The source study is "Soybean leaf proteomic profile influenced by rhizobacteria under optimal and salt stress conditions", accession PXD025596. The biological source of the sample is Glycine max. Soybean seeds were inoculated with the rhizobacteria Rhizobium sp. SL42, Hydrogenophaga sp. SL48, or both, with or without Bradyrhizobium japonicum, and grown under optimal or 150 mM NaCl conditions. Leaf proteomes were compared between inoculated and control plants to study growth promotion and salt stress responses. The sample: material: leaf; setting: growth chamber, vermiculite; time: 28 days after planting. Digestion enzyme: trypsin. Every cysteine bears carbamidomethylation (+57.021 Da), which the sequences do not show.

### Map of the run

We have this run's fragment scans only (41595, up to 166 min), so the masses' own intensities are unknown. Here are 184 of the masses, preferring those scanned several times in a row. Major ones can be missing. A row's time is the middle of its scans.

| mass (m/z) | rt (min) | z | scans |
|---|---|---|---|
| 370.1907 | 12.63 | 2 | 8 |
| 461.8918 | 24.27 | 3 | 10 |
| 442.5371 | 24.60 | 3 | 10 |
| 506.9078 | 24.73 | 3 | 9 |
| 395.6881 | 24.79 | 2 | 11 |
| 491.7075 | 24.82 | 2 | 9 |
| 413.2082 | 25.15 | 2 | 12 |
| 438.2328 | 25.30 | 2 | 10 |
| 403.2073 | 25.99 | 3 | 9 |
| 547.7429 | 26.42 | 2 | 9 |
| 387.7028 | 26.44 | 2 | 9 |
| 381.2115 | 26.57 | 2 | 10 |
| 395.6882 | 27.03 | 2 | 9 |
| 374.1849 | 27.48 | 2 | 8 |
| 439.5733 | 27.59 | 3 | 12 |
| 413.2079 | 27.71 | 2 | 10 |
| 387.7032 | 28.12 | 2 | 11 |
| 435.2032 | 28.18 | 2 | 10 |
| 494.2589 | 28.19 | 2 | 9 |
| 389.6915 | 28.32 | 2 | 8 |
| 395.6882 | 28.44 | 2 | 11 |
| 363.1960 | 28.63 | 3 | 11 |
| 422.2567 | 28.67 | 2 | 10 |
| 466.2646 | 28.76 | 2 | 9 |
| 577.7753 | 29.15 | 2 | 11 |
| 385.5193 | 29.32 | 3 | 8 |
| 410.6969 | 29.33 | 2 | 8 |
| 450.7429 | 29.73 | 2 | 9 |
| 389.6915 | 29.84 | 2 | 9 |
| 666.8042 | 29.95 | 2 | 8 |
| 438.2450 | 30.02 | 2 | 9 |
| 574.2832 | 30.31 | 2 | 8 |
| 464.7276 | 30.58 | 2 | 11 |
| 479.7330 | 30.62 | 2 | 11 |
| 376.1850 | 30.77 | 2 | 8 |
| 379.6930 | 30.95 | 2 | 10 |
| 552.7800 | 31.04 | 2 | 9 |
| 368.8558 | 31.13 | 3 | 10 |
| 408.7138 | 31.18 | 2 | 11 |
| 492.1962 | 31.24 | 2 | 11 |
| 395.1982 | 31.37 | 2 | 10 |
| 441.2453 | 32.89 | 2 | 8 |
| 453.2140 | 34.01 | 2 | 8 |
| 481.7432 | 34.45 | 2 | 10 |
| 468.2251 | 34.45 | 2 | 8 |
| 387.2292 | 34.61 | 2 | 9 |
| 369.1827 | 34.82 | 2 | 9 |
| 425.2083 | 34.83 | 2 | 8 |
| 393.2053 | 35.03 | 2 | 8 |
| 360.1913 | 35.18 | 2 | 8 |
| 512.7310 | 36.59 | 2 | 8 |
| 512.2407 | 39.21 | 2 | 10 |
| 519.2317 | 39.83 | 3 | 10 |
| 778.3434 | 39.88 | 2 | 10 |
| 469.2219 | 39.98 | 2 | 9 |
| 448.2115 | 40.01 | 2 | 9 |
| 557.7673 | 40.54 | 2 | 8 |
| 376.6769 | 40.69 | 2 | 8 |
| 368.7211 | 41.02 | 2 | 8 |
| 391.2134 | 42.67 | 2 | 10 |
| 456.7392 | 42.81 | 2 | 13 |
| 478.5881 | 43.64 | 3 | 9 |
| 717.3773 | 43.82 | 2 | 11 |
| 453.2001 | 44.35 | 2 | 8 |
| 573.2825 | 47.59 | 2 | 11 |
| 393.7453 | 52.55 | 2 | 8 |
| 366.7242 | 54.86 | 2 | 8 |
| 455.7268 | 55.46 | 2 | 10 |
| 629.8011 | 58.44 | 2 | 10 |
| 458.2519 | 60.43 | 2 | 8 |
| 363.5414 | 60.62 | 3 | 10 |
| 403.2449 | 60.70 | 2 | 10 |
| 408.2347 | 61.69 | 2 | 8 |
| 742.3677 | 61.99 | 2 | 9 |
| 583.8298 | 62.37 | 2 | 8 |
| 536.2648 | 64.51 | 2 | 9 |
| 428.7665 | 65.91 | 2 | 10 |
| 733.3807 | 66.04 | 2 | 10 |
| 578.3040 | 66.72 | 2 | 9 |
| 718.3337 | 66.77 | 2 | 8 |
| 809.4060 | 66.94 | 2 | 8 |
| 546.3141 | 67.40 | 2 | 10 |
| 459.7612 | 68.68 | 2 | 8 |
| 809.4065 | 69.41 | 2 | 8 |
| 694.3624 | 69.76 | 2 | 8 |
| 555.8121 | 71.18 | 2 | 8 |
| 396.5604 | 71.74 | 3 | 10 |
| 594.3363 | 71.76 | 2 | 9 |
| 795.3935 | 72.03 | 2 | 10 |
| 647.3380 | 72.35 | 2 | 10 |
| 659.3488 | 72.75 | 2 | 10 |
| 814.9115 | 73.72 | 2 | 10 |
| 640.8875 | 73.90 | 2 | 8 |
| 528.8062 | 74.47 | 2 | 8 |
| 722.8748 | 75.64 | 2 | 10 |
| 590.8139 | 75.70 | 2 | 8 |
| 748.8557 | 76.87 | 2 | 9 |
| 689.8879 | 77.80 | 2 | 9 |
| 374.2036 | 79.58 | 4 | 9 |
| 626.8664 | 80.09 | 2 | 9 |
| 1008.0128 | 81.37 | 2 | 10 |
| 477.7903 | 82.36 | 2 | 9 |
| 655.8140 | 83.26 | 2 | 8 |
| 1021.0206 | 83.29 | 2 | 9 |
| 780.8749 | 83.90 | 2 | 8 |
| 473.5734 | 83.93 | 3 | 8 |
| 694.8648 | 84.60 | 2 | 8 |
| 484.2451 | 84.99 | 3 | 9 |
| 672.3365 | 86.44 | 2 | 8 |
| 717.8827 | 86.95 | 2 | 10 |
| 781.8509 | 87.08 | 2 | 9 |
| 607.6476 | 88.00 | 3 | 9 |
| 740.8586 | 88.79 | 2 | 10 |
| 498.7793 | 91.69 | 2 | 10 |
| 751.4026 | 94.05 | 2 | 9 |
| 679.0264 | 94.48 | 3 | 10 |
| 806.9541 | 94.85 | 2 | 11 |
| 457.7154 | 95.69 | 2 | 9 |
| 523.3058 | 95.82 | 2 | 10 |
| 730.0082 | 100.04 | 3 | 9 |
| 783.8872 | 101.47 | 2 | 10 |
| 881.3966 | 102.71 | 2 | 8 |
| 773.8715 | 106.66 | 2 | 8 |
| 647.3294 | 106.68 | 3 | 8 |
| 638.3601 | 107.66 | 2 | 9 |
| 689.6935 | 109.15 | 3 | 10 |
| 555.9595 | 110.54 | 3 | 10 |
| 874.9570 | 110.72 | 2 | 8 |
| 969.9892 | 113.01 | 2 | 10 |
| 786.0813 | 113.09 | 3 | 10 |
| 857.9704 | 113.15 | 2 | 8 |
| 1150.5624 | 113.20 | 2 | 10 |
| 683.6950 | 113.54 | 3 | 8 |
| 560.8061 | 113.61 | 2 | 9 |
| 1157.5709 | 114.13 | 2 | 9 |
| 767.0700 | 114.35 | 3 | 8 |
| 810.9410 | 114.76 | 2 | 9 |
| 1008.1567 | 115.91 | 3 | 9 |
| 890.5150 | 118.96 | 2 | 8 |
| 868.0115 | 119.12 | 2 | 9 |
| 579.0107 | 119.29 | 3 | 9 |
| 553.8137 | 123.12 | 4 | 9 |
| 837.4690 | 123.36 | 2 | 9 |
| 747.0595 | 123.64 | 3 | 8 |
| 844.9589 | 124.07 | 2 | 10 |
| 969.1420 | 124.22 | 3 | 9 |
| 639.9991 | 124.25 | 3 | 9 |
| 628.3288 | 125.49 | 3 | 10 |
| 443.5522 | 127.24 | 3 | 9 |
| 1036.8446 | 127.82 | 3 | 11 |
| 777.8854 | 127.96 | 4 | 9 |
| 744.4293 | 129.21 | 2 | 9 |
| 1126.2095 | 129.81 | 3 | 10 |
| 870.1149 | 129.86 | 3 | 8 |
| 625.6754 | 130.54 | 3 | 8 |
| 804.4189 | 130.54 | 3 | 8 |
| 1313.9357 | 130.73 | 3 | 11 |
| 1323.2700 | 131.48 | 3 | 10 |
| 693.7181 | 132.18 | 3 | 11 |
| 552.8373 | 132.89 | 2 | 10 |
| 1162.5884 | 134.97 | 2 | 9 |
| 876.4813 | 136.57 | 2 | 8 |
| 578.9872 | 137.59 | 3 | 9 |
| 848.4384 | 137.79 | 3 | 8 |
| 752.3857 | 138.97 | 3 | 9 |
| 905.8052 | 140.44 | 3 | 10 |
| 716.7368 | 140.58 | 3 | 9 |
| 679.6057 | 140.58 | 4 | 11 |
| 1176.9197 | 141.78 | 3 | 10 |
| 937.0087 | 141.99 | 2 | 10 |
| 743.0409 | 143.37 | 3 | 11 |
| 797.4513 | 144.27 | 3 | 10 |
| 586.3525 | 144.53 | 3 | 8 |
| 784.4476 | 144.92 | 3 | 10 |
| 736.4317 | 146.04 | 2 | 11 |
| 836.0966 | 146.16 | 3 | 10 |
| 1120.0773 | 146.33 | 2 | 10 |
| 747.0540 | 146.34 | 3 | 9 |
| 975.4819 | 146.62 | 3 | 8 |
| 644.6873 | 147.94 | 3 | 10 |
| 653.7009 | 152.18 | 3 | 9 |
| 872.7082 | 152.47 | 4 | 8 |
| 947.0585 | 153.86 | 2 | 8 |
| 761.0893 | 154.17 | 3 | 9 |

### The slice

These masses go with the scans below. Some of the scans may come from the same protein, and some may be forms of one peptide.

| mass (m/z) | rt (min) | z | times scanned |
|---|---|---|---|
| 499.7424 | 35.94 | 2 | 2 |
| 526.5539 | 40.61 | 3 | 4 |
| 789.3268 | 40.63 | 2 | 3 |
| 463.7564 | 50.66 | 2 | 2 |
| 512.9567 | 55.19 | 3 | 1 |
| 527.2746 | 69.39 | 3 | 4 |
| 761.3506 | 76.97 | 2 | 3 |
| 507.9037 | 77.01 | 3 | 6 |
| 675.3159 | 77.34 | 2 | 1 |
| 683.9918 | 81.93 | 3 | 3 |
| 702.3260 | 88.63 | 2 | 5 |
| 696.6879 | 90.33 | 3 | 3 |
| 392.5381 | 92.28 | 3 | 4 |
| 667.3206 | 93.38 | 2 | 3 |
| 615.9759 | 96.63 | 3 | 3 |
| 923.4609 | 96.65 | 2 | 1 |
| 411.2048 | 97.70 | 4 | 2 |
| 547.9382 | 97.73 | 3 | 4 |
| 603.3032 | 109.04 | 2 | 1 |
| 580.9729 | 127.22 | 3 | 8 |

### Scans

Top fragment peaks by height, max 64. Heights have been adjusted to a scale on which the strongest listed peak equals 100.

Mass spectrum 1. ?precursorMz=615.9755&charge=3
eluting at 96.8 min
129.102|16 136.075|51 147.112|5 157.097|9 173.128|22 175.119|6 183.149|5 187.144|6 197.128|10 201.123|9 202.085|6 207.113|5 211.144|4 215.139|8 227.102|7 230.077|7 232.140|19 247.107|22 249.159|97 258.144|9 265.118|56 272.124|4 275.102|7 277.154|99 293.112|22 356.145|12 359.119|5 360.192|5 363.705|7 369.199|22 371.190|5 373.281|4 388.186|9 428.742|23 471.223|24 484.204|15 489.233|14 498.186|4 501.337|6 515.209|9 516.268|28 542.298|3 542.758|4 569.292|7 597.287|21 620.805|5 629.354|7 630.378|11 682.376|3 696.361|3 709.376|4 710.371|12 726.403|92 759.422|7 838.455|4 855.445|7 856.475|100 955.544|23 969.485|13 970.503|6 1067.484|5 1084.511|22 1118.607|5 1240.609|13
Potential peptides:
#1 EYLTVGVDNEPIFHGR | 0.99
Assignments: 136.075 (Y immonium), 175.119 (y1+), 232.140 (y2+), 258.144 (int. TVG), 265.118 (a2+), 272.124 (int. GVD), 275.102 (b2-H2O+), 293.112 (b2+), 359.119 (int. DNE), 363.705 (y6++), 369.199 (y3+), 371.190 (int. VGVD), 388.186 (b3-H2O+), 489.233 (b4-H2O+), 516.268 (y4+), 542.758 (y9++), 620.805 (y11++), 629.354 (y5+), 709.376 (y6-NH3+), 726.403 (y6+), 855.445 (y7+), 969.485 (y8+), 1067.484 (y9-NH3+), 1084.511 (y9+), 1240.609 (y11+)
Probable co-eluting peptide: IYVPEEQLLK (2+), giving 147.112 (y1+), 277.154 (b2+), 373.281 (y3+), 501.337 (y4+), 630.378 (y5+), 759.422 (y6+), 856.475 (y7+), 955.544 (y8+), 1118.607 (y9+)

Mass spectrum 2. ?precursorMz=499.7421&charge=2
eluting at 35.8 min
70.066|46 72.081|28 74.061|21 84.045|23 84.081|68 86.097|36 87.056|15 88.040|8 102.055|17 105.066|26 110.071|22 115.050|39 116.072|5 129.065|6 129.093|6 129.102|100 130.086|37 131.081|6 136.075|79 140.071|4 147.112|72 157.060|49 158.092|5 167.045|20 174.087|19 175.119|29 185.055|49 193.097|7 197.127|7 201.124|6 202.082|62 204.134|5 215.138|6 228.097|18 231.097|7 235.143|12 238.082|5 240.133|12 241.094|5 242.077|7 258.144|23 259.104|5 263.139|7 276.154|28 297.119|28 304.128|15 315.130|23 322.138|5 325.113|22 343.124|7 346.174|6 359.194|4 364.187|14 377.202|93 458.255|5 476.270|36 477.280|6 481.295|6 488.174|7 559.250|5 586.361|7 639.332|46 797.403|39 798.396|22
Potential peptides:
#1 SNGTYVTEK | 0.99
Assignments: 72.081 (V immonium), 74.061 (T immonium), 84.045 (E-H2O immonium), 84.081 (K-NH3 immonium), 87.056 (N immonium), 102.055 (E immonium), 129.102 (y1-H2O+), 130.086 (y1-NH3+), 136.075 (Y immonium), 147.112 (y1+), 174.087 (a2+), 185.055 (b2-NH3+), 201.124 (int. VT), 202.082 (b2+), 231.097 (int. TE), 235.143 (int. YV-CO), 241.094 (b3-H2O+), 242.077 (b3-NH3+), 258.144 (y2-H2O+), 259.104 (b3+), 263.139 (int. YV), 276.154 (y2+), 304.128 (int. GTY-H2O), 322.138 (int. GTY), 343.124 (b4-NH3+), 346.174 (int. TYV-H2O), 359.194 (y3-H2O+), 364.187 (int. TYV), 377.202 (y3+), 458.255 (y4-H2O+), 476.270 (y4+), 639.332 (y5+), 797.403 (y7+)

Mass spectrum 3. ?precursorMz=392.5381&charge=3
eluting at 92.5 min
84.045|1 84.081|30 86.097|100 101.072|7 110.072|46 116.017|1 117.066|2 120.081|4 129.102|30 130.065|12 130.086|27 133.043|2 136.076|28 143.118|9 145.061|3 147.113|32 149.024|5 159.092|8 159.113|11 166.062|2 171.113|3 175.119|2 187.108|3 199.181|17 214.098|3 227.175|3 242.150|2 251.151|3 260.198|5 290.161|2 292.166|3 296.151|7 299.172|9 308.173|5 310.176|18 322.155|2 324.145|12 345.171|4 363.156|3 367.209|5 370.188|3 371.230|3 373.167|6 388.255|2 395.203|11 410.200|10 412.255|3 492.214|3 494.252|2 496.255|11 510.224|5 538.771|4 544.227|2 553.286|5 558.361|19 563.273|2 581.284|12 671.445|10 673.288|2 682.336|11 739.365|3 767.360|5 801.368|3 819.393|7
Potential peptides:
#1 VSGIHWWYK | 0.99
Assignments: 84.081 (K-NH3 immonium), 86.097 (L/I immonium), 110.072 (H immonium), 117.066 (int. SG-CO), 129.102 (y1-H2O+), 130.086 (y1-NH3+), 136.076 (Y immonium), 143.118 (int. GI-CO), 145.061 (int. SG), 147.113 (y1+), 159.092 (W immonium), 159.113 (a2+), 171.113 (int. GI), 187.108 (b2+), 251.151 (int. IH), 292.166 (y2-H2O+), 296.151 (int. HW-CO), 308.173 (int. GIH), 310.176 (y2+), 324.145 (int. HW), 345.171 (int. WW-CO), 373.167 (int. WW), 395.203 (int. SGIH), 410.200 (y5++), 494.252 (int. GIHW), 496.255 (y3+), 510.224 (int. HWW), 538.771 (y8++), 673.288 (int. HWWY), 682.336 (y4+), 819.393 (y5+)

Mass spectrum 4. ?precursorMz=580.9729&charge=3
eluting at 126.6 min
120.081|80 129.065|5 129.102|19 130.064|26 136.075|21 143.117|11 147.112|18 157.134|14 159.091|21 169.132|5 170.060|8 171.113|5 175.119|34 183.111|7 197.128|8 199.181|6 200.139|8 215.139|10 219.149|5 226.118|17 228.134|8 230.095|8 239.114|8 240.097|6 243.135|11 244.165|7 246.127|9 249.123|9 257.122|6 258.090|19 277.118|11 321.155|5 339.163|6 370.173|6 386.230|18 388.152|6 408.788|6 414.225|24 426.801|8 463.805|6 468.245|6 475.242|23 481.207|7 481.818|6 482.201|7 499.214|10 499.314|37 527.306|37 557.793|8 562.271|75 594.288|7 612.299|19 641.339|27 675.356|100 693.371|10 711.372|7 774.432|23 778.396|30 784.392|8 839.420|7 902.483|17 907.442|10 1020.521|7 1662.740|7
Potential peptides:
#1 SGPQELVQQVLSGGWR | 0.99
Assignments: 159.091 (W immonium), 175.119 (y1+), 370.173 (b4+), 468.245 (int. PQEL), 475.242 (y4+), 481.207 (b5-H2O+), 499.214 (b5+), 562.271 (y5+), 594.288 (b6-H2O+), 612.299 (b6+), 675.356 (y6+), 711.372 (b7+), 774.432 (y7+), 839.420 (b8+), 902.483 (y8+)

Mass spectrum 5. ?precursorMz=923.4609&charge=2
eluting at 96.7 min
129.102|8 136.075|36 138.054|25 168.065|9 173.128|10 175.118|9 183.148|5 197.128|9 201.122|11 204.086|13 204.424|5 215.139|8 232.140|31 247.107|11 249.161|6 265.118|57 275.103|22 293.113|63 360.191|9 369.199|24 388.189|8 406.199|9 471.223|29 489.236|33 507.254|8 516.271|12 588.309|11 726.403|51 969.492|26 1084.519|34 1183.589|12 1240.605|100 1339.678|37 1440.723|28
The same neutral mass as scan 1, at another charge and at about the same time. Recurring here: that scan's y1+, y2+, y3+, y4+, y6+, y8+, y9+ and y11+.
Potential peptides:
#1 EYLTVGVDNEPIFHGR | 0.99
Assignments: 136.075 (Y immonium), 173.128 (int. TV-CO), 175.118 (y1+), 197.128 (int. LT-H2O), 201.122 (int. TV), 215.139 (int. LT), 232.140 (y2+), 265.118 (a2+), 275.103 (b2-H2O+), 293.113 (b2+), 369.199 (y3+), 388.189 (b3-H2O+), 406.199 (b3+), 489.236 (b4-H2O+), 507.254 (b4+), 516.271 (y4+), 588.309 (b5-H2O+), 726.403 (y6+), 969.492 (y8+), 1084.519 (y9+), 1183.589 (y10+), 1240.605 (y11+), 1339.678 (y12+), 1440.723 (y13+)

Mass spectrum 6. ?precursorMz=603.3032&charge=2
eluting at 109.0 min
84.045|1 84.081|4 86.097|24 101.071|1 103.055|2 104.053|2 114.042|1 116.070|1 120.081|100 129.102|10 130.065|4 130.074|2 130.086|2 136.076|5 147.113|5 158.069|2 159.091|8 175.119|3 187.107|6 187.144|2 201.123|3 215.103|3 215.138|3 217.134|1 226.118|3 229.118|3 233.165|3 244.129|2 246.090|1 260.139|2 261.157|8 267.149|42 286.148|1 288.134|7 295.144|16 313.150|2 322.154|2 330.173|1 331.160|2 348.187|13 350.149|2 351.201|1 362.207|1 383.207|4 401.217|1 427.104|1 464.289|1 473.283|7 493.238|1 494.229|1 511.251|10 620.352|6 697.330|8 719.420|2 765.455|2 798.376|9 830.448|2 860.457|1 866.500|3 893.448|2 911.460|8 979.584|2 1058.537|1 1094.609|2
Potential peptides:
#1 FFLTWYSNK | 0.99
Assignments: 84.081 (K-NH3 immonium), 86.097 (L/I immonium), 120.081 (F immonium), 129.102 (y1-H2O+), 130.086 (y1-NH3+), 136.076 (Y immonium), 147.113 (y1+), 159.091 (W immonium), 187.144 (int. LT-CO), 215.138 (int. LT), 244.129 (y2-NH3+), 260.139 (int. TW-CO), 261.157 (y2+), 267.149 (a2+), 288.134 (int. TW), 295.144 (b2+), 322.154 (int. WY-CO), 330.173 (y3-H2O+), 331.160 (y3-NH3+), 348.187 (y3+), 350.149 (int. WY), 362.207 (int. FLT), 383.207 (int. LTW-H2O), 401.217 (int. LTW), 493.238 (y4-H2O+), 494.229 (y4-NH3+), 511.251 (y4+), 697.330 (y5+), 798.376 (y6+), 893.448 (y7-H2O+), 911.460 (y7+), 1058.537 (y8+)

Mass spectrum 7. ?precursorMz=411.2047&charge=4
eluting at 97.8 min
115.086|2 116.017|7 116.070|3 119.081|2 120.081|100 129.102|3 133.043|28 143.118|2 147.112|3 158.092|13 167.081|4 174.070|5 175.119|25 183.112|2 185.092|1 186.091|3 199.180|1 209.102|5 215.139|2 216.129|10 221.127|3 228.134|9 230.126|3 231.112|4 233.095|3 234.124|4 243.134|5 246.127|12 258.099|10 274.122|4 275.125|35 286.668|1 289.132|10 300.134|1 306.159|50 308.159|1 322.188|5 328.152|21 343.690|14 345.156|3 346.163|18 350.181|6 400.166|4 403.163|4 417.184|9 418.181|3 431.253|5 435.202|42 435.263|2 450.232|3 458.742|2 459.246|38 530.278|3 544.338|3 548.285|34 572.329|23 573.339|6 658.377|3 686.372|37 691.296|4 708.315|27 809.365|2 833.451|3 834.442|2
Potential peptides:
#1 HHAILNFTCLEMR | 0.99
Assignments: 120.081 (F immonium), 133.043 (C(cam) immonium), 158.092 (y1-NH3+), 175.119 (y1+), 209.102 (y3-H2O++), 215.139 (int. LE-CO), 228.134 (int. LN), 230.126 (b4++), 243.134 (int. LE), 246.127 (int. CL-CO), 274.122 (int. CL), 275.125 (b2+), 286.668 (b5++), 289.132 (y2-NH3+), 306.159 (y2+), 322.188 (int. HAI), 328.152 (b3-H2O+), 343.690 (b6++), 346.163 (b3+), 403.163 (int. CLE), 431.253 (a4+), 435.202 (y3+), 458.742 (b8-H2O++), 459.246 (b4+), 530.278 (y4-H2O+), 544.338 (a5+), 548.285 (y4+), 572.329 (b5+), 658.377 (a6+), 686.372 (b6+), 691.296 (y5-NH3+), 708.315 (y5+), 809.365 (y6+)

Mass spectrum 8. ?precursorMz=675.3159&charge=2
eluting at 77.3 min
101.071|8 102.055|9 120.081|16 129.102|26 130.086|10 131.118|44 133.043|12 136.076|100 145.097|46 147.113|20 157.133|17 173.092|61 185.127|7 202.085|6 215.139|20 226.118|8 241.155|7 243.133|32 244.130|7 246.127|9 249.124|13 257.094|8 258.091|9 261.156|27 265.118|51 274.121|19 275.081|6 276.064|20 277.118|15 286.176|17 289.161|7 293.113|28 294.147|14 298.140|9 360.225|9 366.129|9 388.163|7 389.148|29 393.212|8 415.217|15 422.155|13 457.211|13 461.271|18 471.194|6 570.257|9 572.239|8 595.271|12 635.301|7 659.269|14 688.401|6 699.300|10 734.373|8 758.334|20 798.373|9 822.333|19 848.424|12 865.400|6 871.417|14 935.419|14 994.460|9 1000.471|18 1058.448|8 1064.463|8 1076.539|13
Potential peptides:
#1 TAIEIYSDYM(+15.99)K | 0.99
Assignments: 102.055 (E immonium), 129.102 (y1-H2O+), 130.086 (y1-NH3+), 136.076 (Y immonium), 145.097 (a2+), 147.113 (y1+), 173.092 (b2+), 277.118 (y2-NH3+), 286.176 (b3+), 294.147 (y2+), 366.129 (int. YSD), 393.212 (y3-CH4SO+), 415.217 (b4+), 457.211 (y3+), 572.239 (y4+), 595.271 (y5-CH4SO+), 659.269 (y5+), 758.334 (y6-CH4SO+), 822.333 (y6+), 871.417 (y7-CH4SO+), 935.419 (y7+), 1064.463 (y8+)
Probable co-eluting peptide: LCDLCNITVNK (2+), giving 261.156 (y2+), 274.121 (b2+), 360.225 (y3+), 389.148 (b3+), 461.271 (y4+), 688.401 (y6+), 848.424 (y7+), 1076.539 (y9+)

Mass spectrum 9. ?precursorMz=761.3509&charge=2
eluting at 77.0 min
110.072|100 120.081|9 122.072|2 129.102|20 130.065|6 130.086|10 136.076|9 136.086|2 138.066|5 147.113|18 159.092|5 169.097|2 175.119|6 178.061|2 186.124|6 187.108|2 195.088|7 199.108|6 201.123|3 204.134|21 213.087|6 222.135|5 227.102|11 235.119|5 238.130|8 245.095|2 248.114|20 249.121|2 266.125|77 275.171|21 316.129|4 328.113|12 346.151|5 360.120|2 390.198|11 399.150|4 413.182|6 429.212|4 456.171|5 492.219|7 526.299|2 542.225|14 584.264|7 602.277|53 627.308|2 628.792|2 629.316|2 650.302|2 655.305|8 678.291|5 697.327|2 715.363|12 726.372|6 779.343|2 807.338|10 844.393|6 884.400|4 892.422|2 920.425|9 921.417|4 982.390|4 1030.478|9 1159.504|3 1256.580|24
Potential peptides:
#1 AGHPEWELPDDAGK | 0.99
Assignments: 110.072 (H immonium), 129.102 (y1-H2O+), 130.086 (y1-NH3+), 147.113 (y1+), 159.092 (W immonium), 186.124 (y2-H2O+), 187.108 (y2-NH3+), 195.088 (int. GH), 199.108 (int. PE-CO), 204.134 (y2+), 213.087 (int. PD), 227.102 (int. PE), 235.119 (int. HP), 238.130 (a3+), 248.114 (b3-H2O+), 266.125 (b3+), 275.171 (y3+), 316.129 (int. EW), 328.113 (int. PDD), 390.198 (y4+), 399.150 (int. PDDA), 413.182 (int. PEW), 429.212 (int. WEL), 456.171 (int. PDDAG), 492.219 (b5+), 542.225 (int. PEWE), 584.264 (y6-H2O+), 602.277 (y6+), 628.792 (y11++), 655.305 (int. PEWEL), 697.327 (y12++), 715.363 (y7+), 779.343 (a7+), 807.338 (b7+), 920.425 (b8+), 1030.478 (y9+), 1256.580 (y11+)

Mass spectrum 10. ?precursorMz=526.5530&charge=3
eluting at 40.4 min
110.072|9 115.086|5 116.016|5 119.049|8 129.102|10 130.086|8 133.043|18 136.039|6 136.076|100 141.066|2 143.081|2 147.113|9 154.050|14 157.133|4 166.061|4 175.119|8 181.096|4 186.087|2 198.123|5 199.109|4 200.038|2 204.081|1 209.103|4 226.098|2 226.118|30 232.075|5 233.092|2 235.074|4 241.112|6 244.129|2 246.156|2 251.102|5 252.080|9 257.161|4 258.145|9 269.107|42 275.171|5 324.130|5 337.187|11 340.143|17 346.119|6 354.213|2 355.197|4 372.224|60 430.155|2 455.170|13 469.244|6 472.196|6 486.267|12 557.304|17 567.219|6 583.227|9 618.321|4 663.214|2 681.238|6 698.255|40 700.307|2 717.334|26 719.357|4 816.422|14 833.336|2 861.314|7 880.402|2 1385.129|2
Potential peptides:
#1 MHADQDYCANPQK | 0.99
Assignments: 110.072 (H immonium), 129.102 (y1-H2O+), 130.086 (y1-NH3+), 133.043 (C(cam) immonium), 136.076 (Y immonium), 147.113 (y1+), 186.087 (int. AN), 198.123 (int. PQ-CO), 204.081 (int. CA-CO), 209.103 (int. HA), 226.118 (int. PQ), 232.075 (int. CA), 241.112 (a2+), 257.161 (y2-H2O+), 258.145 (y2-NH3+), 269.107 (b2+), 275.171 (y2+), 324.130 (int. HAD), 340.143 (b3+), 346.119 (int. CAN), 354.213 (y3-H2O+), 355.197 (y3-NH3+), 372.224 (y3+), 430.155 (int. ADQD), 455.170 (b4+), 469.244 (y4-NH3+), 486.267 (y4+), 557.304 (y5+), 583.227 (b5+), 698.255 (b6+), 700.307 (y6-NH3+), 717.334 (y6+), 861.314 (b7+), 880.402 (y7+)

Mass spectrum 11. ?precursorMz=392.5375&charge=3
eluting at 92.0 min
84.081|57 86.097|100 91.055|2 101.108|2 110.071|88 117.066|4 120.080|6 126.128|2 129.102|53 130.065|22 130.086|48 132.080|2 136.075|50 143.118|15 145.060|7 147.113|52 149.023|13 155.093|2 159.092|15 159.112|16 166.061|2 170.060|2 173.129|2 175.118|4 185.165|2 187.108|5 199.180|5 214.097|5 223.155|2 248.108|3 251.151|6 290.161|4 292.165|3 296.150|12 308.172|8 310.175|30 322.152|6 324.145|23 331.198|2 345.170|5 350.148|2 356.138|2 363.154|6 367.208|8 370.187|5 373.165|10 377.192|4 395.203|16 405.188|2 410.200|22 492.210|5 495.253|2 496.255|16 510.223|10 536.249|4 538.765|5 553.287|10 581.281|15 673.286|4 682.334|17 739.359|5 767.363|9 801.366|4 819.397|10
Same precursor as scan 3 and at about the same time. Recurring here: scan 3's b2+, y1+, y2+, y3+, y4+, y5+, y5++ and y8++.
Potential peptides:
#1 VSGIHWWYK | 0.99
Assignments: 84.081 (K-NH3 immonium), 86.097 (L/I immonium), 101.108 (K immonium), 110.071 (H immonium), 117.066 (int. SG-CO), 129.102 (y1-H2O+), 130.086 (y1-NH3+), 136.075 (Y immonium), 145.060 (int. SG), 147.113 (y1+), 159.092 (W immonium), 159.112 (a2+), 187.108 (b2+), 223.155 (int. IH-CO), 251.151 (int. IH), 292.165 (y2-H2O+), 296.150 (int. HW-CO), 308.172 (int. GIH), 310.175 (y2+), 322.152 (int. WY-CO), 324.145 (int. HW), 345.170 (int. WW-CO), 350.148 (int. WY), 373.165 (int. WW), 395.203 (int. SGIH), 410.200 (y5++), 495.253 (y7++), 496.255 (y3+), 510.223 (int. HWW), 538.765 (y8++), 673.286 (int. HWWY), 682.334 (y4+), 819.397 (y5+)

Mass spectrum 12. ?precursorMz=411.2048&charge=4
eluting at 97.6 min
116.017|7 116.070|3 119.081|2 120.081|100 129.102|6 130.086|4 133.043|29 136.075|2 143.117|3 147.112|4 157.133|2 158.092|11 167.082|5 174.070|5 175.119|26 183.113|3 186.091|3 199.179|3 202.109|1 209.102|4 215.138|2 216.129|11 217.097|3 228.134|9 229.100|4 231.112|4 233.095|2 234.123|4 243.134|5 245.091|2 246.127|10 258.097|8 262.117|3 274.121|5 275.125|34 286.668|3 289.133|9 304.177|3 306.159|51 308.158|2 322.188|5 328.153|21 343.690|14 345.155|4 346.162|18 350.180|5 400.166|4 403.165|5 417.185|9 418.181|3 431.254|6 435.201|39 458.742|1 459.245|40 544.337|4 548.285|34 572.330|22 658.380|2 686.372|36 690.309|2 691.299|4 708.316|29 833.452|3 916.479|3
The same precursor as scan 7 and at about the same time. Recurring here: that scan's b5++, b6+, b6++, y1+, y2+, y3+, y4+ and y5+.
Potential peptides:
#1 HHAILNFTCLEMR | 0.99
Assignments: 120.081 (F immonium), 133.043 (C(cam) immonium), 158.092 (y1-NH3+), 175.119 (y1+), 209.102 (y3-H2O++), 215.138 (int. LE-CO), 228.134 (int. LN), 234.123 (int. NF-CO), 243.134 (int. LE), 246.127 (int. CL-CO), 262.117 (int. NF), 274.121 (int. CL), 275.125 (b2+), 286.668 (b5++), 289.133 (y2-NH3+), 306.159 (y2+), 322.188 (int. HAI), 328.153 (b3-H2O+), 343.690 (b6++), 346.162 (b3+), 403.165 (int. CLE), 431.254 (a4+), 435.201 (y3+), 458.742 (b8-H2O++), 459.245 (b4+), 544.337 (a5+), 548.285 (y4+), 572.330 (b5+), 658.380 (a6+), 686.372 (b6+), 690.309 (y5-H2O+), 708.316 (y5+), 916.479 (b8-H2O+)

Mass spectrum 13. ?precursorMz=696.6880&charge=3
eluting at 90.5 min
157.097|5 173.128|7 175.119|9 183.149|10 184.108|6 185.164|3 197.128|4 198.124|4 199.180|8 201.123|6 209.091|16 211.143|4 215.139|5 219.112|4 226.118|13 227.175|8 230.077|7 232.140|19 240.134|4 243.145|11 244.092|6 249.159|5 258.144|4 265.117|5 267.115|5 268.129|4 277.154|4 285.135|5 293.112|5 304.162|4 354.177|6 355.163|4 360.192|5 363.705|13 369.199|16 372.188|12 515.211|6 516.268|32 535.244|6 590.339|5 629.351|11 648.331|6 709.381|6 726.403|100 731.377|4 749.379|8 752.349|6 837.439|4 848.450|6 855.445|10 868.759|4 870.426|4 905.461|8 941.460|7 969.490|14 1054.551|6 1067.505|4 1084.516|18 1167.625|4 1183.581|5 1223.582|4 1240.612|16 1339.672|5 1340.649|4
Against scan 5, the neutral mass is about 242.13 Da heavier. Shared peaks include scan 5's y3+, y4+, y6+, y8+, y9+, y10+, y11+ and y12+. Shifted by that mass: that scan's b3+ to 648.331 (b5+ here), b4+ to 749.379 (b6+ here).
Potential peptides:
#1 NKEYLTVGVDNEPIFHGR | 0.99
Assignments: 157.097 (int. VG), 173.128 (int. TV-CO), 175.119 (y1+), 183.149 (int. PI-CO), 197.128 (int. LT-H2O), 201.123 (int. TV), 211.143 (int. PI), 215.139 (int. LT), 226.118 (b2-NH3+), 230.077 (int. DN), 232.140 (y2+), 240.134 (int. KE-H2O), 243.145 (b2+), 244.092 (int. NE), 249.159 (int. YL-CO), 258.144 (int. KE), 265.117 (int. EY-CO), 268.129 (b4++), 277.154 (int. YL), 285.135 (int. FH), 293.112 (int. EY), 354.177 (b3-H2O+), 355.163 (b3-NH3+), 363.705 (y6++), 369.199 (y3+), 372.188 (b3+), 516.268 (y4+), 629.351 (y5+), 648.331 (b5+), 709.381 (y6-NH3+), 726.403 (y6+), 731.377 (b6-H2O+), 749.379 (b6+), 837.439 (y7-H2O+), 848.450 (b7+), 855.445 (y7+), 969.490 (y8+), 1084.516 (y9+), 1183.581 (y10+), 1223.582 (y11-NH3+), 1240.612 (y11+), 1339.672 (y12+)

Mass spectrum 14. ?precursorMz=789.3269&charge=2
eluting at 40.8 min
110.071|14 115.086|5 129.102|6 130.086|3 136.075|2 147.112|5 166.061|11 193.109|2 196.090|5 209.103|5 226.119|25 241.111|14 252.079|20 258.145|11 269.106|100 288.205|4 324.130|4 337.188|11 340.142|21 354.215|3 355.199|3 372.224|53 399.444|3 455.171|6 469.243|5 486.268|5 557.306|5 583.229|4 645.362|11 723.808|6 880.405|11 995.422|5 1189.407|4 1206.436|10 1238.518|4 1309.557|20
Same neutral mass as scan 10, in a different charge state and at about the same time. The peaks in common include scan 10's b3+, b4+, b5+, y1+, y3+, y4+, y5+ and y7+.
Potential peptides:
#1 MHADQDYCANPQK | 0.99
Assignments: 110.071 (H immonium), 129.102 (y1-H2O+), 130.086 (y1-NH3+), 136.075 (Y immonium), 147.112 (y1+), 209.103 (int. HA), 226.119 (int. PQ), 241.111 (a2+), 258.145 (y2-NH3+), 269.106 (b2+), 324.130 (int. HAD), 340.142 (b3+), 354.215 (y3-H2O+), 355.199 (y3-NH3+), 372.224 (y3+), 455.171 (b4+), 469.243 (y4-NH3+), 486.268 (y4+), 557.306 (y5+), 583.229 (b5+), 723.808 (y12++), 880.405 (y7+), 995.422 (y8+), 1189.407 (b10-NH3+), 1206.436 (b10+), 1238.518 (y10+), 1309.557 (y11+)

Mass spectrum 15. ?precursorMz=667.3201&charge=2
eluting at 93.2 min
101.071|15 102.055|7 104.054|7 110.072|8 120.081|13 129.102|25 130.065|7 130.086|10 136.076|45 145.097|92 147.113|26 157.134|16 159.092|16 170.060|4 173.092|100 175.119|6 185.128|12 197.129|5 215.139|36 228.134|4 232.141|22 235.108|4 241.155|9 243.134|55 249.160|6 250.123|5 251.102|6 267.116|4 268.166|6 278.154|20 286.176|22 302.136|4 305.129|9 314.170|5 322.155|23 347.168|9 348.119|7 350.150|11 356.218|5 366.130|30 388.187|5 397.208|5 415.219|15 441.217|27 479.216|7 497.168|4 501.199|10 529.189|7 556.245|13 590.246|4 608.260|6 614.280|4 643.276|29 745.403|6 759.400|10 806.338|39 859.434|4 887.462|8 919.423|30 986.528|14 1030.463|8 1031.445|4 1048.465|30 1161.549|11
Relative to scan 8, the neutral mass is about 15.99 Da lighter. The peaks in common include scan 8's b2+, b3+, b4+ and y1+. Moved by the same mass: scan 8's y2+ to 278.154, y3+ to 441.217, y4+ to 556.245, y5+ to 643.276, y6+ to 806.338.
Potential peptides:
#1 TAIEIYSDYMK | 0.99
Assignments: 102.055 (E immonium), 104.054 (M immonium), 129.102 (y1-H2O+), 130.086 (y1-NH3+), 136.076 (Y immonium), 145.097 (a2+), 147.113 (y1+), 157.134 (int. AI-CO), 173.092 (b2+), 185.128 (int. AI), 215.139 (int. IE-CO), 243.134 (int. IE), 251.102 (int. YS), 268.166 (b3-H2O+), 278.154 (y2+), 286.176 (b3+), 314.170 (int. AIE), 348.119 (int. YSD-H2O), 356.218 (int. IEI), 366.130 (int. YSD), 397.208 (b4-H2O+), 415.219 (b4+), 441.217 (y3+), 479.216 (int. IYSD), 497.168 (int. SDYM), 529.189 (int. YSDY), 556.245 (y4+), 643.276 (y5+), 806.338 (y6+), 919.423 (y7+), 1030.463 (y8-H2O+), 1031.445 (y8-NH3+), 1048.465 (y8+), 1161.549 (y9+)

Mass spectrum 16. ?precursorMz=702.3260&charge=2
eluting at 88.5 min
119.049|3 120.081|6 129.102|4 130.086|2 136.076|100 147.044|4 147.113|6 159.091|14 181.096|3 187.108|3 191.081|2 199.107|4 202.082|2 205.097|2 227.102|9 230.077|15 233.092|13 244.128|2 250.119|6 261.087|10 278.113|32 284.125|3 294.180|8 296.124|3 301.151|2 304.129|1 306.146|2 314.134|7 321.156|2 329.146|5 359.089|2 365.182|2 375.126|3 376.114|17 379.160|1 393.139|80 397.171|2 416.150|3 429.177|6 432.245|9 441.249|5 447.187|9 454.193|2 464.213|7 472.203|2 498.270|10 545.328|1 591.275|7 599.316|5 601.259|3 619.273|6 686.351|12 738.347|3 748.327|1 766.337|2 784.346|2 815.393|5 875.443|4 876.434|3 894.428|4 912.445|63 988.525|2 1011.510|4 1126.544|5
Potential peptides:
#1 YNDVPESTGFFK | 0.99
Assignments: 120.081 (F immonium), 129.102 (y1-H2O+), 130.086 (y1-NH3+), 136.076 (Y immonium), 147.113 (y1+), 199.107 (int. PE-CO), 202.082 (int. ND-CO), 205.097 (int. GF), 227.102 (int. PE), 230.077 (int. ND), 250.119 (a2+), 261.087 (b2-NH3+), 278.113 (b2+), 294.180 (y2+), 296.124 (int. PES-H2O), 306.146 (int. TGF), 314.134 (int. PES), 329.146 (int. NDV), 375.126 (b3-H2O+), 376.114 (b3-NH3+), 393.139 (b3+), 441.249 (y3+), 472.203 (int. PESTG), 498.270 (y4+), 599.316 (y5+), 619.273 (int. PESTGF), 686.351 (y6+), 815.393 (y7+), 894.428 (y8-H2O+), 912.445 (y8+), 1011.510 (y9+), 1126.544 (y10+)

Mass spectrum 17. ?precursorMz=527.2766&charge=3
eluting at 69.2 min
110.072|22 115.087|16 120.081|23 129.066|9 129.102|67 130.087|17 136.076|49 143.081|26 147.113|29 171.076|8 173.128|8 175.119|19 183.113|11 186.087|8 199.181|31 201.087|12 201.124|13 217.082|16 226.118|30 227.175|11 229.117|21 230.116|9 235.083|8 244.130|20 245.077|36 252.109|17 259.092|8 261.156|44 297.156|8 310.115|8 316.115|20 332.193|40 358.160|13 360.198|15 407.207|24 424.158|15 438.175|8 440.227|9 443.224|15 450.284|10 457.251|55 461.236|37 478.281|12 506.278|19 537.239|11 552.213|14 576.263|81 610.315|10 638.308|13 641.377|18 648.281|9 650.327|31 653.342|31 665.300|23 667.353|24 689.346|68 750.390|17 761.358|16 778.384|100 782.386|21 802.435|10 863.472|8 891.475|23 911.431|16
Potential peptides:
#1 LLNHGDQILDEANK | 0.99
Assignments: 110.072 (H immonium), 129.102 (y1-H2O+), 130.087 (y1-NH3+), 147.113 (y1+), 186.087 (int. AN), 199.181 (a2+), 201.087 (int. EA), 201.124 (int. LD-CO), 217.082 (int. DE-CO), 227.175 (b2+), 229.117 (int. LD), 244.130 (y2-NH3+), 245.077 (int. DE), 252.109 (int. NH), 261.156 (y2+), 310.115 (int. HGD), 316.115 (int. DEA), 332.193 (y3+), 358.160 (int. LDE), 424.158 (int. NHGD), 438.175 (int. HGDQ), 443.224 (y4-H2O+), 450.284 (a4+), 461.236 (y4+), 478.281 (b4+), 576.263 (y5+), 650.327 (b6+), 689.346 (y6+), 750.390 (a7+), 761.358 (b7-NH3+), 778.384 (b7+), 802.435 (y7+), 863.472 (a8+), 891.475 (b8+)

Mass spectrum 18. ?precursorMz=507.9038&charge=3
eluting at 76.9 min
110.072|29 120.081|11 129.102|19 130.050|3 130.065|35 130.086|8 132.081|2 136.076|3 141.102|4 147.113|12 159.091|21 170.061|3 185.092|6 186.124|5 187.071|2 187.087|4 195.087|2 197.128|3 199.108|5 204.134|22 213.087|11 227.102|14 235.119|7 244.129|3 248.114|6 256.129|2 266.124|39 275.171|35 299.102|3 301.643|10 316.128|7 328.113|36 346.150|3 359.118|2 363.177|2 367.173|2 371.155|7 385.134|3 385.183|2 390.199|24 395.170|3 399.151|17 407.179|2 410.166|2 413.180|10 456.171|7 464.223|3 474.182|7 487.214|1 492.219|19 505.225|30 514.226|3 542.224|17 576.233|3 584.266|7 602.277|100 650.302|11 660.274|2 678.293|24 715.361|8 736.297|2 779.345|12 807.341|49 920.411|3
Same neutral mass as scan 9, in a different charge state and at about the same time. The peaks in common include scan 9's b5+, b7+, y1+, y2+, y3+, y4+, y6+ and y7+.
Potential peptides:
#1 AGHPEWELPDDAGK | 0.99
Assignments: 110.072 (H immonium), 129.102 (y1-H2O+), 130.086 (y1-NH3+), 147.113 (y1+), 159.091 (W immonium), 185.092 (int. PD-CO), 186.124 (y2-H2O+), 187.071 (int. DA), 187.087 (y4-NH3++), 195.087 (int. GH), 199.108 (int. PE-CO), 204.134 (y2+), 213.087 (int. PD), 227.102 (int. PE), 235.119 (int. HP), 248.114 (b3-H2O+), 266.124 (b3+), 275.171 (y3+), 301.643 (y6++), 316.128 (int. EW), 328.113 (int. PDD), 359.118 (int. DDAG), 363.177 (b4+), 390.199 (y4+), 395.170 (b7-H2O++), 399.151 (int. PDDA), 413.180 (int. PEW), 456.171 (int. PDDAG), 464.223 (a5+), 487.214 (y5-H2O+), 492.219 (b5+), 505.225 (y5+), 542.224 (int. PEWE), 584.266 (y6-H2O+), 602.277 (y6+), 650.302 (a6+), 678.293 (b6+), 715.361 (y7+), 779.345 (a7+), 807.341 (b7+)

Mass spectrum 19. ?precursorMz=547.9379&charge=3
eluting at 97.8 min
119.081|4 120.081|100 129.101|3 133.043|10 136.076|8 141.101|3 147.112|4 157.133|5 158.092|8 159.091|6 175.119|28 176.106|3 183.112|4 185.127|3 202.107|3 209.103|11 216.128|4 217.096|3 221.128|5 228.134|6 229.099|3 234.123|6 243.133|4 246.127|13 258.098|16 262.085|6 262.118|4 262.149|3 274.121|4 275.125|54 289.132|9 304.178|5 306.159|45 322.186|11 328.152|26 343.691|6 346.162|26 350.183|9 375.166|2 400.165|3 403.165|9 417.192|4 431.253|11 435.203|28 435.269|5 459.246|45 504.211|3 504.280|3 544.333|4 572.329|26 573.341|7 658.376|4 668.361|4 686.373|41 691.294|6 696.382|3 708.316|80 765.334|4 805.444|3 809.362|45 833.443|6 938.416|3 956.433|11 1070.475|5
Same neutral mass as scan 12, at another charge and at about the same time. The peaks in common include scan 12's b4+, b5+, b6+, b6++, y1+, y2+, y3+ and y5+.
Potential peptides:
#1 HHAILNFTCLEMR | 0.99
Assignments: 120.081 (F immonium), 133.043 (C(cam) immonium), 157.133 (int. AI-CO), 158.092 (y1-NH3+), 175.119 (y1+), 185.127 (int. AI), 209.103 (int. HA), 228.134 (int. LN), 234.123 (int. NF-CO), 243.133 (int. LE), 246.127 (int. CL-CO), 262.085 (int. TC), 262.118 (int. NF), 274.121 (int. CL), 275.125 (b2+), 289.132 (y2-NH3+), 306.159 (y2+), 322.186 (int. HAI), 328.152 (b3-H2O+), 343.691 (b6++), 346.162 (b3+), 403.165 (int. CLE), 417.192 (y3-H2O+), 431.253 (a4+), 435.203 (y3+), 435.269 (int. HAIL), 459.246 (b4+), 504.211 (int. TCLE), 544.333 (a5+), 572.329 (b5+), 658.376 (a6+), 668.361 (b6-H2O+), 686.373 (b6+), 691.294 (y5-NH3+), 708.316 (y5+), 805.444 (a7+), 809.362 (y6+), 833.443 (b7+), 938.416 (y7-H2O+), 956.433 (y7+), 1070.475 (y8+)

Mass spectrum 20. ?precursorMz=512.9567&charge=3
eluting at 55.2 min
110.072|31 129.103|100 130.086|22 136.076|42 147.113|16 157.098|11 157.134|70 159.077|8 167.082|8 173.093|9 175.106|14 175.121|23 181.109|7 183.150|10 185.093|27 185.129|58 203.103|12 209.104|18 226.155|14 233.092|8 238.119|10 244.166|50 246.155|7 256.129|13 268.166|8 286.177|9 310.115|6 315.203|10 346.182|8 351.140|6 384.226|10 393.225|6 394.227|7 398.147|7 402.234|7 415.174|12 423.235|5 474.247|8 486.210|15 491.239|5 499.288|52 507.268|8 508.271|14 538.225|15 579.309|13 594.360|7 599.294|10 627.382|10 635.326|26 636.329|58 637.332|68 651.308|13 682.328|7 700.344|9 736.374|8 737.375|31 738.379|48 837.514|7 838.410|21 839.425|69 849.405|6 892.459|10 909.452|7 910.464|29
Potential peptides:
#1 YNHAITPLKPSAPK | 0.99
Assignments: 110.072 (H immonium), 129.103 (y1-H2O+), 130.086 (y1-NH3+), 136.076 (Y immonium), 147.113 (y1+), 226.155 (y2-H2O+), 238.119 (int. PSA-H2O), 244.166 (y2+), 256.129 (int. PSA), 268.166 (int. AIT-H2O), 286.177 (int. AIT), 315.203 (y3+), 384.226 (y4-H2O+), 398.147 (b3-NH3+), 402.234 (y4+), 415.174 (b3+), 423.235 (int. HAIT), 486.210 (b4+), 499.288 (y5+), 594.360 (int. PLKPSA), 599.294 (b5+), 627.382 (y6+), 682.328 (b6-H2O+), 700.344 (b6+), 837.514 (y8+), 892.459 (b8-H2O+)

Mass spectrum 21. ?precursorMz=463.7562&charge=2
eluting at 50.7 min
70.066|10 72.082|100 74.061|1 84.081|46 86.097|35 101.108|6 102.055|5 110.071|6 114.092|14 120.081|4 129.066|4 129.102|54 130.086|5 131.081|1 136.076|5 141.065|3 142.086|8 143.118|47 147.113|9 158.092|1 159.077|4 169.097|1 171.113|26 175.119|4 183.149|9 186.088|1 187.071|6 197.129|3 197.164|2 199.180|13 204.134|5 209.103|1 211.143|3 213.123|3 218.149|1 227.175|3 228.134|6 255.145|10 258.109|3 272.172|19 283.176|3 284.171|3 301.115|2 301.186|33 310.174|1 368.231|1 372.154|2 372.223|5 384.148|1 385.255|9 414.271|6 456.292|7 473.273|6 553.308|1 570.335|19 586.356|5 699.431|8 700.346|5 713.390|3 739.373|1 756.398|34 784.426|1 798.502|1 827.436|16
Potential peptides:
#1 VAGENALPR | 0.99
Assignments: 70.066 (P immonium), 72.082 (V immonium), 86.097 (L/I immonium), 102.055 (E immonium), 129.066 (int. AG), 143.118 (a2+), 158.092 (y1-NH3+), 159.077 (int. GE-CO), 171.113 (b2+), 175.119 (y1+), 183.149 (int. LP-CO), 186.088 (int. NA), 187.071 (int. GE), 211.143 (int. LP), 228.134 (b3+), 255.145 (y2-NH3+), 258.109 (int. AGE), 272.172 (y2+), 301.115 (int. GEN), 368.231 (y3-NH3+), 372.154 (int. AGEN), 385.255 (y3+), 456.292 (y4+), 553.308 (y5-NH3+), 570.335 (y5+), 739.373 (y7-NH3+), 756.398 (y7+), 827.436 (y8+)
Probable co-eluting peptide: KVLITAPGK (2+), giving 147.113 (y1+), 204.134 (y2+), 301.186 (y3+), 372.223 (y4+), 473.273 (y5+), 586.356 (y6+), 798.502 (y8+)

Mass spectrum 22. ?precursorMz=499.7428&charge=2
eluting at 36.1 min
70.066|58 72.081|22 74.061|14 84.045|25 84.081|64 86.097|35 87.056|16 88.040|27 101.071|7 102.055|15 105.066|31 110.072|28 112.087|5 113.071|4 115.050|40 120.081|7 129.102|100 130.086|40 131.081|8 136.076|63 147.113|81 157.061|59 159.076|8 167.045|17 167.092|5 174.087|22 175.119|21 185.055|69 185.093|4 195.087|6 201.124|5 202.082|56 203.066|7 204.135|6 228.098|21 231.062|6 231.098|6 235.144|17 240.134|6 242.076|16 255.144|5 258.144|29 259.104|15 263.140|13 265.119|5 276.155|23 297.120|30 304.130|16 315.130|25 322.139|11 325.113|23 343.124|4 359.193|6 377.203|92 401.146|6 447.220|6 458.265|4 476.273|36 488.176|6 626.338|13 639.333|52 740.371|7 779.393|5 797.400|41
Same precursor as scan 2 and at about the same time. The peaks in common include scan 2's b2+, b3+, y1+, y2+, y3+, y4+, y5+ and y7+.
Potential peptides:
#1 SNGTYVTEK | 0.99
Assignments: 72.081 (V immonium), 74.061 (T immonium), 84.045 (E-H2O immonium), 84.081 (K-NH3 immonium), 87.056 (N immonium), 102.055 (E immonium), 129.102 (y1-H2O+), 130.086 (y1-NH3+), 131.081 (int. GT-CO), 136.076 (Y immonium), 147.113 (y1+), 159.076 (int. GT), 174.087 (a2+), 185.055 (b2-NH3+), 201.124 (int. VT), 202.082 (b2+), 231.098 (int. TE), 235.144 (int. YV-CO), 242.076 (b3-NH3+), 258.144 (y2-H2O+), 259.104 (b3+), 263.140 (int. YV), 265.119 (int. TY), 276.155 (y2+), 304.130 (int. GTY-H2O), 322.139 (int. GTY), 343.124 (b4-NH3+), 359.193 (y3-H2O+), 377.203 (y3+), 447.220 (y8-H2O++), 458.265 (y4-H2O+), 476.273 (y4+), 639.333 (y5+), 779.393 (y7-H2O+), 797.400 (y7+)

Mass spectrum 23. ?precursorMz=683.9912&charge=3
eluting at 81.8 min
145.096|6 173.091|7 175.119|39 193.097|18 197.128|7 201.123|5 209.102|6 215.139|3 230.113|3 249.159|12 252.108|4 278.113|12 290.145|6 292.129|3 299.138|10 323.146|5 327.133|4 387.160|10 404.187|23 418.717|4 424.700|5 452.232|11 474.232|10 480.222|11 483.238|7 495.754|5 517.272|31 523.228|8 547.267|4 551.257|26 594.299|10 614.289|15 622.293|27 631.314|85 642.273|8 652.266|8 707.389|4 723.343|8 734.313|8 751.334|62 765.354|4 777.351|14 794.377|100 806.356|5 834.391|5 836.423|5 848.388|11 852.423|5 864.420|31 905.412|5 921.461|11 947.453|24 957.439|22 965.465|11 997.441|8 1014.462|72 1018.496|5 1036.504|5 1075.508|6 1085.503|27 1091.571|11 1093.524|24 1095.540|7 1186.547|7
Potential peptides:
#1 VENHAAELTAGYYNLNDR | 0.99
Assignments: 145.096 (int. TA-CO), 173.091 (int. TA), 175.119 (y1+), 197.128 (int. LT-H2O), 201.123 (a2+), 209.102 (int. HA), 215.139 (int. LT), 230.113 (int. TAG), 252.108 (int. NH), 278.113 (int. YN), 290.145 (y2+), 292.129 (int. AGY), 299.138 (int. YY-CO), 323.146 (int. NHA), 327.133 (int. YY), 387.160 (y3-NH3+), 404.187 (y3+), 474.232 (b9-H2O++), 480.222 (b4+), 483.238 (b9++), 517.272 (y4+), 547.267 (b11++), 551.257 (b5+), 594.299 (a6+), 614.289 (y5-NH3+), 622.293 (b6+), 631.314 (y5+), 723.343 (a7+), 734.313 (b7-NH3+), 751.334 (b7+), 777.351 (y6-NH3+), 794.377 (y6+), 836.423 (a8+), 864.420 (b8+), 947.453 (b9-H2O+), 957.439 (y7+), 965.465 (b9+), 997.441 (y8-NH3+), 1014.462 (y8+), 1018.496 (b10-H2O+), 1036.504 (b10+), 1075.508 (b11-H2O+), 1085.503 (y9+), 1093.524 (b11+), 1186.547 (y10+)

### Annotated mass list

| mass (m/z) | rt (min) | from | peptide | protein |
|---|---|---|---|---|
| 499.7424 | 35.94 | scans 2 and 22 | SNGTYVTEK | BMY1 |
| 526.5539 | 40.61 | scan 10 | MHADQDYCANPQK | BMY1 |
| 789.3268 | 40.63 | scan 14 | MHADQDYCANPQK | BMY1 |
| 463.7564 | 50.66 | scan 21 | VAGENALPR | BMY1 |
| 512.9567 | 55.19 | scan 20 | YNHAITPLKPSAPK | BMY1 |
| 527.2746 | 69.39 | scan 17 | LLNHGDQILDEANK | BMY1 |
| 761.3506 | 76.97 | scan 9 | AGHPEWELPDDAGK | BMY1 |
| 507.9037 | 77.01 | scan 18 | AGHPEWELPDDAGK | BMY1 |
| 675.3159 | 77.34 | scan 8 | TAIEIYSDYM(+15.99)K | BMY1 |
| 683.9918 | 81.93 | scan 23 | VENHAAELTAGYYNLNDR | BMY1 |
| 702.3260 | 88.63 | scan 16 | YNDVPESTGFFK | BMY1 |
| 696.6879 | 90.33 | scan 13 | NKEYLTVGVDNEPIFHGR | BMY1 |
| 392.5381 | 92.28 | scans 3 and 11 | VSGIHWWYK | BMY1 |
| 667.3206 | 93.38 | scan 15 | TAIEIYSDYMK | BMY1 |
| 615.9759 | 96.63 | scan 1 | EYLTVGVDNEPIFHGR | BMY1 |
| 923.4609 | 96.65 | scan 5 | EYLTVGVDNEPIFHGR | BMY1 |
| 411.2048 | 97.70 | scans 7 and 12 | HHAILNFTCLEMR | BMY1 |
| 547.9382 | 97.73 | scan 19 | HHAILNFTCLEMR | BMY1 |
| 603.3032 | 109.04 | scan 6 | FFLTWYSNK | BMY1 |
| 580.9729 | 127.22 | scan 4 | SGPQELVQQVLSGGWR | BMY1 |

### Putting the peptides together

- Scans 1, 2, 3, 4, 5, 6, 7, 8, 9, 10, 11, 12, 13, 14, 15, 16, 17, 18, 19, 20, 21, 22 and 23: 15 peptides of Beta-amylase (BMY1, P10538). These scans cover residues 132-160, 225-259, 262-284, 297-323, 336-348, 358-373, 378-386 and 442-468 of its 496 residues.